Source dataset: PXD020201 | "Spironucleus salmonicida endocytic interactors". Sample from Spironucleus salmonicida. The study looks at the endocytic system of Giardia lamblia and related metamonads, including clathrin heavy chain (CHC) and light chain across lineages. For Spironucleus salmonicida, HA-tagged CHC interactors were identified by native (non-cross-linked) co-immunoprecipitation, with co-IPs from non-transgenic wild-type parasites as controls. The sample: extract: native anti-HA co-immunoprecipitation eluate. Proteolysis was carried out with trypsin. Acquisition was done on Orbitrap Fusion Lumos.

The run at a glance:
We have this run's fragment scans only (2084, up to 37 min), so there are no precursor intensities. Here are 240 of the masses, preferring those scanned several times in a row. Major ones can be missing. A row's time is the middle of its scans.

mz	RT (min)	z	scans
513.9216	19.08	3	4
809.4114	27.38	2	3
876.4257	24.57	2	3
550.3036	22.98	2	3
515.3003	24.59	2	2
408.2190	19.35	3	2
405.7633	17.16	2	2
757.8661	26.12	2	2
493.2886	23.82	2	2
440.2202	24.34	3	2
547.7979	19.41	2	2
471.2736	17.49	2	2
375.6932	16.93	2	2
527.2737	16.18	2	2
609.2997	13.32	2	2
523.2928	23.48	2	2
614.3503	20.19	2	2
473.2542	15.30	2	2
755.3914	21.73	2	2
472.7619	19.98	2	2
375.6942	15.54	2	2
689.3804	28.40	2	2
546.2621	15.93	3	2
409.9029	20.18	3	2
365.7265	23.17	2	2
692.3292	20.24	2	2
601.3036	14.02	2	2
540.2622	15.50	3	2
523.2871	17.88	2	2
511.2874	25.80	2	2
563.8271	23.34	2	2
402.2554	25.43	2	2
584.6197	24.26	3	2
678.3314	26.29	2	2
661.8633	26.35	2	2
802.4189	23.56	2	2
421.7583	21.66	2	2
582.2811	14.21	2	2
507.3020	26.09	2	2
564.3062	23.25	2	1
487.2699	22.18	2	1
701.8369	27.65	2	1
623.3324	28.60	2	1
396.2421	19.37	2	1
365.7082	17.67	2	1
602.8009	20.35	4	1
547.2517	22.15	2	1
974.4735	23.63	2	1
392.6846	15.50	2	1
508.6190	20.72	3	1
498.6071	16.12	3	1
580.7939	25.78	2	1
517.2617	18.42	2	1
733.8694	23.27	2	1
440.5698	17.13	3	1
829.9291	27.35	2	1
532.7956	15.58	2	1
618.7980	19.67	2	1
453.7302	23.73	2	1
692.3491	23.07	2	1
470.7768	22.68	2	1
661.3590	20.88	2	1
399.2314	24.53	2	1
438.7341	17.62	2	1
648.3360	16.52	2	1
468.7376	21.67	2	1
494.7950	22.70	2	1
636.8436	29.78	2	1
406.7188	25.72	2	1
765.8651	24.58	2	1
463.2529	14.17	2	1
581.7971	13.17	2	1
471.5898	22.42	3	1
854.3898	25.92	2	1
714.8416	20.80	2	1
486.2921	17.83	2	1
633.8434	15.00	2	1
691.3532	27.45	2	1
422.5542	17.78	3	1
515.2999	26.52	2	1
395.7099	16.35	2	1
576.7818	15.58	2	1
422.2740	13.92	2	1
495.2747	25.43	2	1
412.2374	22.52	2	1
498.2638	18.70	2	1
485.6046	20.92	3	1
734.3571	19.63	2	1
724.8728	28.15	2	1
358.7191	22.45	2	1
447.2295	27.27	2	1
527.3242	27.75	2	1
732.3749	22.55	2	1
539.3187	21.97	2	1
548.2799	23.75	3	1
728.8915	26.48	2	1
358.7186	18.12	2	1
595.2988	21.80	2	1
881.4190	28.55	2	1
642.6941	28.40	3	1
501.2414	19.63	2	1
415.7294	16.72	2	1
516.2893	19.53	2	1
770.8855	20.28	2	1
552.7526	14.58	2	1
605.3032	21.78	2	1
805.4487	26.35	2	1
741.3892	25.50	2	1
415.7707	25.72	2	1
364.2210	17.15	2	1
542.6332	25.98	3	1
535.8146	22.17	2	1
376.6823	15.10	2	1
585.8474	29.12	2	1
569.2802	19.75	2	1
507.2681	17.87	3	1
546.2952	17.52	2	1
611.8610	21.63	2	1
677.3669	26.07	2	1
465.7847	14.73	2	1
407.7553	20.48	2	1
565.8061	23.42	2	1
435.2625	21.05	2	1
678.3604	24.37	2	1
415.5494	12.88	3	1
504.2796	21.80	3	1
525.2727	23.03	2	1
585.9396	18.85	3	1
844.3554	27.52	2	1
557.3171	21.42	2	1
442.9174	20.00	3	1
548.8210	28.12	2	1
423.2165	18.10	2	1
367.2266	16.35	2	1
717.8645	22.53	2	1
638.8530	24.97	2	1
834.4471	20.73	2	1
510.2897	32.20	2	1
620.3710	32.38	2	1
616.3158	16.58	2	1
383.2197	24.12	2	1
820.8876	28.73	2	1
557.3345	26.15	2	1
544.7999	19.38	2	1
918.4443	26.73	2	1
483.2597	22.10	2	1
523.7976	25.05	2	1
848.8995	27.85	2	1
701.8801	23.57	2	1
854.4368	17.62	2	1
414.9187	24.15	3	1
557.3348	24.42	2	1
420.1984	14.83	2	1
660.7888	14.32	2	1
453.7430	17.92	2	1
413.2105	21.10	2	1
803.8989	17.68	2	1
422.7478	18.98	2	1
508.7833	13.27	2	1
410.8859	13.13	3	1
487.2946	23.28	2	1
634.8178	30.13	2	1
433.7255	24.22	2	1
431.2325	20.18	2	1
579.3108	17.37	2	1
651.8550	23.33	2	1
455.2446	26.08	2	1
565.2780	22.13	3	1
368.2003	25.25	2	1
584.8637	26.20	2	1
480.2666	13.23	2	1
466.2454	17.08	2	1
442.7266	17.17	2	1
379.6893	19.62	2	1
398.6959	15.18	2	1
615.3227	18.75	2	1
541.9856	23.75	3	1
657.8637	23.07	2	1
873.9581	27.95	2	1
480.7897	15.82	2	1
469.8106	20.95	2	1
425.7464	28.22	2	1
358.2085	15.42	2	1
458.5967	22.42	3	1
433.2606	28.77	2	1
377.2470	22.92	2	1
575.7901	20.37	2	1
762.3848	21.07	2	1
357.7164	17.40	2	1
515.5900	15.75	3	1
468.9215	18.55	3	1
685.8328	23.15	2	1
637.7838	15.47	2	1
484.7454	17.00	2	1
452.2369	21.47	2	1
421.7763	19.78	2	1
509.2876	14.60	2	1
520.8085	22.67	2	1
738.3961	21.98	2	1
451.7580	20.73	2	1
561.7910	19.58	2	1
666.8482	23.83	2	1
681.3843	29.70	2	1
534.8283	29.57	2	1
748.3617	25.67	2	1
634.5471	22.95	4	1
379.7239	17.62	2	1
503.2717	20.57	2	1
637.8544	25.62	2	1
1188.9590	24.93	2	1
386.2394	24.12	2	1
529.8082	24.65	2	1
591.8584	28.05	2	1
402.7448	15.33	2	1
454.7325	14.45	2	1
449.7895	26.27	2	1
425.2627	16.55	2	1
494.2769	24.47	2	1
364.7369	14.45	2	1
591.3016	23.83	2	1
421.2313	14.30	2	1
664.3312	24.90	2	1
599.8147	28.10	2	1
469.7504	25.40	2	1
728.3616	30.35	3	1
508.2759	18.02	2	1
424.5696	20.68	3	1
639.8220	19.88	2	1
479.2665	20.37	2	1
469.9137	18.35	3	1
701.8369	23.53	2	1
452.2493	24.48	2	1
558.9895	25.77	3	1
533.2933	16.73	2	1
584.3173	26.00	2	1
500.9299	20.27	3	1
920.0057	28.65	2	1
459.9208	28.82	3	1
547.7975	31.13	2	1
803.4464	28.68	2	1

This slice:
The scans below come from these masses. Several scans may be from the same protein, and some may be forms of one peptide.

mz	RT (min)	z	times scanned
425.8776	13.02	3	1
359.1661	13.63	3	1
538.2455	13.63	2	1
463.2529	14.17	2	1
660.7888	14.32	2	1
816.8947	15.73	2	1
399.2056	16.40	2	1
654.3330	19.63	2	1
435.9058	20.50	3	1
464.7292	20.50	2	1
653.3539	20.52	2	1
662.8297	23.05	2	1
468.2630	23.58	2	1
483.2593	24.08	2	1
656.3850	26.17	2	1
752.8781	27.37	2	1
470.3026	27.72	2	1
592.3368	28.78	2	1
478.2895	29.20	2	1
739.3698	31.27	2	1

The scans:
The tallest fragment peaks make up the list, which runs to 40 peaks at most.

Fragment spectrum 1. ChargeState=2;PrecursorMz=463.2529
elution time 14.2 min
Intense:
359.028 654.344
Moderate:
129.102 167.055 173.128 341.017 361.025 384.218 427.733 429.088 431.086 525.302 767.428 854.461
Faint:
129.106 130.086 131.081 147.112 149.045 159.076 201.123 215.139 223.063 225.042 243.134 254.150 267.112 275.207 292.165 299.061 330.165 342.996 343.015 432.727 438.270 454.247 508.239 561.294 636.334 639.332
Fragment assignments: 129.102 is y1-H2O; 130.086 is y1-NH3; 131.081 is a2; 147.112 is y1; 159.076 is b2; 254.150 is b3-H2O; 275.207 is y2; 330.165 is int(SLE); 384.218 is y6^2+; 427.733 is y7^2+; 438.270 is y3; 454.247 is prec-H2O^2+; 508.239 is int(ESYK); 525.302 is y4; 636.334 is y5-H2O; 654.344 is y5; 767.428 is y6; 854.461 is y7
Best hit: ASLESYKK
ID confidence: confident, 99%

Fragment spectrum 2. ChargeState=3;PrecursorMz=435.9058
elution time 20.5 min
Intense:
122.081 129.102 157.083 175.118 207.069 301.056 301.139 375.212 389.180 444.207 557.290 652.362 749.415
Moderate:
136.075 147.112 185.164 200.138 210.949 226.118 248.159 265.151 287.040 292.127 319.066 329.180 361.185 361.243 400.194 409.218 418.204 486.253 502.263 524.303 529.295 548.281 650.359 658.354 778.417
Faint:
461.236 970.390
Fragment assignments: 129.102 is y1-H2O; 136.075 is Imm-Y; 147.112 is y1; 200.138 is b2; 226.118 is int(PGA); 248.159 is y2; 292.127 is int(GAY); 329.180 is b3; 361.243 is y3; 375.212 is y7^2+; 389.180 is int(PGAY); 444.207 is b4; 486.253 is int(KEDI); 502.263 is int(PGAYI); 524.303 is y4; 529.295 is a5; 557.290 is b5; 652.362 is y6; 749.415 is y7
Best hit: AKEDIPGAYITK
ID confidence: confident, 99%

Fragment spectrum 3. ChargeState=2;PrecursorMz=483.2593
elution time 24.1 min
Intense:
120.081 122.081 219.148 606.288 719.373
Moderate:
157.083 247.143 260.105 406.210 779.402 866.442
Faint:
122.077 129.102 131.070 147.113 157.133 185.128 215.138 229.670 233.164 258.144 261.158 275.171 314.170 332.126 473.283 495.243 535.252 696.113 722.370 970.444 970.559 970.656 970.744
Fragment assignments: 120.081 is Imm-F; 129.102 is y1-H2O; 147.113 is y1; 157.133 is int(LA-CO); 185.128 is int(LA); 219.148 is a2; 233.164 is int(FL-CO); 247.143 is b2; 258.144 is y2-NH3; 260.105 is int(MQ); 261.158 is int(FL); 275.171 is y2; 314.170 is int(LAE); 332.126 is int(AEM); 406.210 is y3; 535.252 is y4; 606.288 is y5; 719.373 is y6; 866.442 is y7
Best hit: VFLAEMQK
ID confidence: confident, 99%

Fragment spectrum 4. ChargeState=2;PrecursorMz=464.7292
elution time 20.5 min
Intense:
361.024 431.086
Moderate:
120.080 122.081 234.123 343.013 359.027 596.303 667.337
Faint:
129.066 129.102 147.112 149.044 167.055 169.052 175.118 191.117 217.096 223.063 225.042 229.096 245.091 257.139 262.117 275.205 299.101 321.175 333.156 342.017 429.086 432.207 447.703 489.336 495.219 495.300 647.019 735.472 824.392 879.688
Fragment assignments: 120.080 is Imm-F; 129.102 is y1-H2O; 147.112 is y1; 234.123 is a2; 245.091 is b2-NH3; 262.117 is b2; 321.175 is y3; 333.156 is b3; 432.207 is y4-NH3; 596.303 is y5; 667.337 is y6
Best hit: NFAFQSSK
ID confidence: confident, 98%

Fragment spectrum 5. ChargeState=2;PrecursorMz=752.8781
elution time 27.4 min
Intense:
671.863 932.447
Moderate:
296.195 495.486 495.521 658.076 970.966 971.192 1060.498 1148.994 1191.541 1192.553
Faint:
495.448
Fragment assignments: 296.195 is b3-H2O; 932.447 is y8; 1060.498 is y9; 1191.541 is y10; 1192.553 is y10 iso1
Best hit: VTIMQPDMELATR
ID confidence: probable, 90%

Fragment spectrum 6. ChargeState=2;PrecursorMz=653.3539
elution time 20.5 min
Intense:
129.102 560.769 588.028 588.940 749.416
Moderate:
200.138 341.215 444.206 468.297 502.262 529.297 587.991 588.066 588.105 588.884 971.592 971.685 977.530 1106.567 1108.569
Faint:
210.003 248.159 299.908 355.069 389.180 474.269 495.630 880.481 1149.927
The same neutral mass as scan 2, in a different charge state and at about the same time. Shared peaks include that scan's b2, b4, y2 and y7.
Fragment assignments: 129.102 is y1-H2O; 200.138 is b2; 248.159 is y2; 389.180 is int(PGAY); 444.206 is b4; 502.262 is int(PGAYI); 749.416 is y7; 977.530 is y9; 1106.567 is y10
Best hit: AKEDIPGAYITK
ID confidence: probable, 90%

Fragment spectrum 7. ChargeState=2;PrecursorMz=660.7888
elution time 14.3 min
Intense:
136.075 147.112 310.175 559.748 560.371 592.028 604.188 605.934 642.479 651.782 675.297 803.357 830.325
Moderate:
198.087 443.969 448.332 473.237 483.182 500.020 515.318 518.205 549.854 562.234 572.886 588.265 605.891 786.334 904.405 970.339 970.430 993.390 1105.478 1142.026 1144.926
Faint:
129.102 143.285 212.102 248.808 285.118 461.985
Fragment assignments: 129.102 is y1-H2O; 136.075 is Imm-Y; 147.112 is y1; 198.087 is b2-H2O; 285.118 is b3-H2O; 310.175 is y2; 473.237 is y3; 588.265 is y4; 651.782 is prec-H2O^2+; 675.297 is y5; 786.334 is y6-NH3; 803.357 is y6; 830.325 is b8-H2O; 904.405 is y7; 993.390 is b9-H2O; 1105.478 is y9
Best hit: QSSNTQSDYYK
ID confidence: confident, 99%

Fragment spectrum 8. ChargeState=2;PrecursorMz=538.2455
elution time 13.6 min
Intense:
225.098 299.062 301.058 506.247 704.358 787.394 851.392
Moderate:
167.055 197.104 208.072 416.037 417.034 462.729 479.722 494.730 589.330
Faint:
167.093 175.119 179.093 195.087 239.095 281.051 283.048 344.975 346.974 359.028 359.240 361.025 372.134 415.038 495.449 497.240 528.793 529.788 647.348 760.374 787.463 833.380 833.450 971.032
Fragment assignments: 175.119 is y1; 197.104 is a2; 225.098 is b2; 359.240 is y3; 372.134 is b3; 462.729 is y8-CH4SO^2+; 494.730 is y8^2+; 506.247 is prec-CH4SO^2+; 589.330 is y5; 704.358 is y6; 787.394 is y7-CH4SO; 833.380 is y7-H2O; 851.392 is y7
Best hit: SHM[Oxidation]DTELAR
ID confidence: confident, 99%

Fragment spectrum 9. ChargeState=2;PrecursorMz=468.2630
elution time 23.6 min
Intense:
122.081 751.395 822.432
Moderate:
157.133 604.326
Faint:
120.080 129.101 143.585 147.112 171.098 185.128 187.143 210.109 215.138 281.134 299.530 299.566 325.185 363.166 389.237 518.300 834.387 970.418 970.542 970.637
Fragment assignments: 120.080 is Imm-F; 129.101 is y1-H2O; 147.112 is y1; 157.133 is a2; 185.128 is b2; 363.166 is int(FSQ); 389.237 is y3; 604.326 is y5; 751.395 is y6; 822.432 is y7
Best hit: IAFSQLEK
ID confidence: confident, 99%

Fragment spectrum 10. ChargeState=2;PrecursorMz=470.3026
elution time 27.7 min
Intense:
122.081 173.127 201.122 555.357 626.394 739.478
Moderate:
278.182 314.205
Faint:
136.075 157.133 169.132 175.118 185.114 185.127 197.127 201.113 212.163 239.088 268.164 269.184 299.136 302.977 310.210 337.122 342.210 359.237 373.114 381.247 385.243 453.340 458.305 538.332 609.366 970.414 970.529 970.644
Fragment assignments: 157.133 is int(IA-CO); 169.132 is int(PV-CO); 173.127 is a2; 175.118 is y1; 185.127 is int(IA); 197.127 is int(PV); 201.122 is b2; 268.164 is int(APV); 278.182 is y5^2+; 310.210 is int(PVL); 314.205 is b3; 342.210 is y3-NH3; 359.237 is y3; 381.247 is int(IAPV); 385.243 is b4; 458.305 is y4; 538.332 is y5-NH3; 555.357 is y5; 609.366 is y6-NH3; 626.394 is y6; 739.478 is y7
Best hit: SLIAPVLAR
ID confidence: confident, 99%

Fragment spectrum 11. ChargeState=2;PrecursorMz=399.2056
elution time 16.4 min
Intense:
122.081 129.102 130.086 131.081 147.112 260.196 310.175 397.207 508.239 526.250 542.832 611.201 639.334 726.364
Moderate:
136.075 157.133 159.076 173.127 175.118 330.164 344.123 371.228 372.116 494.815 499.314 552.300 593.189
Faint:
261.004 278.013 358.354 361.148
Compared with scan 1, the neutral mass is about 128.09 Da lighter. Recurring here: that scan's b2 and y1. Shifted by that mass: scan 1's y3 to 310.175 (y2 here), y4 to 397.207 (y3 here), y5 to 526.250 (y4 here), y6 to 639.334 (y5 here), y7 to 726.364 (y6 here).
Fragment assignments: 129.102 is y1-H2O; 130.086 is y1-NH3; 131.081 is a2; 136.075 is Imm-Y; 147.112 is y1; 159.076 is b2; 310.175 is y2; 330.164 is int(SLE); 397.207 is y3; 508.239 is y4-H2O; 526.250 is y4; 639.334 is y5; 726.364 is y6
Best hit: ASLESYK
ID confidence: confident, 99%

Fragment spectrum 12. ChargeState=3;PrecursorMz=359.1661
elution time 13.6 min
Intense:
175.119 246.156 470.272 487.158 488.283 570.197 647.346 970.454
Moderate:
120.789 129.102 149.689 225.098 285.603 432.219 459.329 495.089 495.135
Fragment assignments: 175.119 is y1; 225.098 is b2; 246.156 is y2; 285.603 is b5-H2O^2+; 470.272 is y4-H2O; 487.158 is b4; 488.283 is y4; 570.197 is b5-H2O
Best hit: SHM[Oxidation]DTELAR
ID confidence: confident, 99%

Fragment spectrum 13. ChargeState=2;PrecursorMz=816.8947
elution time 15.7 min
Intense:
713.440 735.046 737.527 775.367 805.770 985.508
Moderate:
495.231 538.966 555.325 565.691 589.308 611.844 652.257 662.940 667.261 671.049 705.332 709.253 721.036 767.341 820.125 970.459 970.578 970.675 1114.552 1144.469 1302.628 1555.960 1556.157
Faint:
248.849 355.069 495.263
Fragment assignments: 589.308 is y5; 775.367 is y7; 985.508 is y9; 1114.552 is y10; 1302.628 is y12
Best hit: TTQSTEPIADQTGQR
ID confidence: probable, 90%

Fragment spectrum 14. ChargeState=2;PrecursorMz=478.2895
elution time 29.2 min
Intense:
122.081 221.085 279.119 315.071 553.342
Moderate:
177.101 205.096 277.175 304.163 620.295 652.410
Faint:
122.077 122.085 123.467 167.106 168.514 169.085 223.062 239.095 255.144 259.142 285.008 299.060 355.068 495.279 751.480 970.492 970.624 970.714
Fragment assignments: 177.101 is a2; 205.096 is b2; 255.144 is y2-NH3; 277.175 is y5^2+; 304.163 is b3; 553.342 is y5; 652.410 is y6; 751.480 is y7
Best hit: GFVVPALPR
ID confidence: probable, 90%

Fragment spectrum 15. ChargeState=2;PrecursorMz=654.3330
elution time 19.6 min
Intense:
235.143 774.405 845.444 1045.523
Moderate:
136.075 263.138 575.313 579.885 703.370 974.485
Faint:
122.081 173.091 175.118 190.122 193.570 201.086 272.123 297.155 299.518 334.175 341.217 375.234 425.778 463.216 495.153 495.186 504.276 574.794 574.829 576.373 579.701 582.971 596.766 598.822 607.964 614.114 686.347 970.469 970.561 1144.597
Fragment assignments: 136.075 is Imm-Y; 173.091 is int(AE-CO); 175.118 is y1; 201.086 is int(AE); 235.143 is a2; 263.138 is b2; 272.123 is int(AEA); 334.175 is b3; 375.234 is y3; 463.216 is b4; 504.276 is y4; 575.313 is y5; 686.347 is y6-NH3; 703.370 is y6; 774.405 is y7; 845.444 is y8; 974.485 is y9; 1045.523 is y10; 1144.597 is y11
Best hit: YVAEAAQAESLR
ID confidence: confident, 99%

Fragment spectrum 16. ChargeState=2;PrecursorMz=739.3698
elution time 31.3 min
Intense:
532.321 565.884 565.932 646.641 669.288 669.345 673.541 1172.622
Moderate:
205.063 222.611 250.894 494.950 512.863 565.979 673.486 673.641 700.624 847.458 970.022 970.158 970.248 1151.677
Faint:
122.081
Fragment assignments: 205.063 is b2; 532.321 is y4; 847.458 is y7; 1172.622 is y10
Best hit: M[Oxidation]GTPVESLDPLFR
ID confidence: probable, 90%

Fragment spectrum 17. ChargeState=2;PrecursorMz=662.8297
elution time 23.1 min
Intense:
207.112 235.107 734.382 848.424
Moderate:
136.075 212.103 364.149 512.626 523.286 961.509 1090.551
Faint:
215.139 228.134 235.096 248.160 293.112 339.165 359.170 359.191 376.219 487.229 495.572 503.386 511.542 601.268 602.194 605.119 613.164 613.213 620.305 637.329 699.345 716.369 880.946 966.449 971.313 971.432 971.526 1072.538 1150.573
Fragment assignments: 136.075 is Imm-Y; 207.112 is a2; 212.103 is int(NP); 228.134 is int(LN); 235.107 is b2; 248.160 is y2; 293.112 is int(YE); 359.170 is int(PNF); 359.191 is y3-NH3; 364.149 is b3; 376.219 is y3; 487.229 is int(PNFQ); 523.286 is y4; 620.305 is y5-NH3; 637.329 is y5; 716.369 is y6-H2O; 734.382 is y6; 848.424 is y7; 961.509 is y8; 1072.538 is y9-H2O; 1090.551 is y9
Best hit: AYELNPNFQTK
ID confidence: confident, 99%

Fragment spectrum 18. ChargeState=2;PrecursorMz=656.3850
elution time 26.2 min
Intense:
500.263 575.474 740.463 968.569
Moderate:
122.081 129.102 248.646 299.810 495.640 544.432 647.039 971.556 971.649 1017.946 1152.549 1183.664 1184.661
Fragment assignments: 740.463 is y6; 968.569 is y8; 1183.664 is y10; 1184.661 is y10 iso1
Best hit: KSQIDPELILR
ID confidence: probable, 90%

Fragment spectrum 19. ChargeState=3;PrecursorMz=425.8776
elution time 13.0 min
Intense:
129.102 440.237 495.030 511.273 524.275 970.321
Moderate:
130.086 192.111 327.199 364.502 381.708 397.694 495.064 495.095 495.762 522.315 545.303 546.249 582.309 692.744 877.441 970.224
Fragment assignments: 192.111 is y3^2+; 364.502 is y10^3+; 440.237 is y4; 511.273 is y5; 546.249 is y10^2+; 582.309 is y6
Best hit: IAHDEQAAGHAR
ID confidence: probable, 90%

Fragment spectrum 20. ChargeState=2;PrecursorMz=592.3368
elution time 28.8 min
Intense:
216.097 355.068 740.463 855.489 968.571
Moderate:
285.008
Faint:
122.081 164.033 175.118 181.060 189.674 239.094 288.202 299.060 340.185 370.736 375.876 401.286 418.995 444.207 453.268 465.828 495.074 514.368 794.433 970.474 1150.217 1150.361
Fragment assignments: 175.118 is y1; 216.097 is b2; 288.202 is y2; 340.185 is int(PEL); 370.736 is y6^2+; 401.286 is y3; 444.207 is b4; 453.268 is int(PELI); 514.368 is y4; 740.463 is y6; 855.489 is y7; 968.571 is y8
Best hit: SQIDPELILR
ID confidence: confident, 99%

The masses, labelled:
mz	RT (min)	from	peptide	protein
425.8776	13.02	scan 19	IAHDEQAAGHAR	Uncharacterized protein (V6LVG6)
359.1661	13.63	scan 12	SHM[Oxidation]DTELAR	Uncharacterized protein (V6LPZ0)
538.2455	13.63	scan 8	SHM[Oxidation]DTELAR	Uncharacterized protein (V6LPZ0)
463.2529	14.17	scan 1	ASLESYKK	Uncharacterized protein (V6LPZ0)
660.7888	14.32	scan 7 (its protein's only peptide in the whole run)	QSSNTQSDYYK	Peptidase S59 domain-containing protein (V6LJ42) (rests on one peptide)
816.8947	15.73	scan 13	TTQSTEPIADQTGQR	Uncharacterized protein (V6LEL6)
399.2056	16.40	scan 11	ASLESYK	Uncharacterized protein (V6LPZ0)
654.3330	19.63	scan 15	YVAEAAQAESLR	Uncharacterized protein (A0A9P8LQ10)
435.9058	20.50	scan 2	AKEDIPGAYITK	Uncharacterized protein (V6LVG6)
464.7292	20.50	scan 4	NFAFQSSK	Uncharacterized protein (V6LEL6)
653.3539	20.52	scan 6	AKEDIPGAYITK	Uncharacterized protein (V6LVG6)
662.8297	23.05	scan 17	AYELNPNFQTK	Tetratricopeptide repeat-containing protein (A0A9P8LWL1)
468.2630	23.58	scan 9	IAFSQLEK	Tetratricopeptide repeat-containing protein (A0A9P8LWL1)
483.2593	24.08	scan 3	VFLAEMQK	Uncharacterized protein (A0A9P8LQ10)
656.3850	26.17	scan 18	KSQIDPELILR	Uncharacterized protein (V6LPZ0)
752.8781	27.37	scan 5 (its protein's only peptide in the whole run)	VTIMQPDMELATR	Histone H3 (V6LEW9) (rests on one peptide)
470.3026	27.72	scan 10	SLIAPVLAR	Uncharacterized protein (A0A9P8LQ10)
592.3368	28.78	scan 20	SQIDPELILR	Uncharacterized protein (V6LPZ0)
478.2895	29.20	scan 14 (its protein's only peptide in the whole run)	GFVVPALPR	CCT-theta (V6M0I9) (rests on one peptide)
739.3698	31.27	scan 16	M[Oxidation]GTPVESLDPLFR	Tetratricopeptide repeat-containing protein (A0A9P8LWL1)

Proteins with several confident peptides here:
- Scans 1, 8, 11, 12, 18 and 20: 5 peptides of Uncharacterized protein (SS50377_17593, V6LPZ0). These scans cover residues 190-206 and 300-310 of its 358 residues.
- Scans 2, 6 and 19: 2 peptides of Uncharacterized protein (SS50377_15308, V6LVG6). These scans cover residues 221-232 and 311-322 of its 419 residues.
- Scans 3, 10 and 15: 3 peptides of Uncharacterized protein (SS50377_26273, A0A9P8LQ10). These scans cover residues 7-18, 142-150 and 408-415 of its 445 residues.
- Scans 4 and 13: 2 peptides of Uncharacterized protein (SS50377_17409, V6LEL6). These scans cover residues 17-31 and 44-51 of its 419 residues.
- Scans 9, 16 and 17: 3 peptides of Tetratricopeptide repeat-containing protein (SS50377_23235, A0A9P8LWL1). These scans cover residues 141-164 and 351-358 of its 439 residues.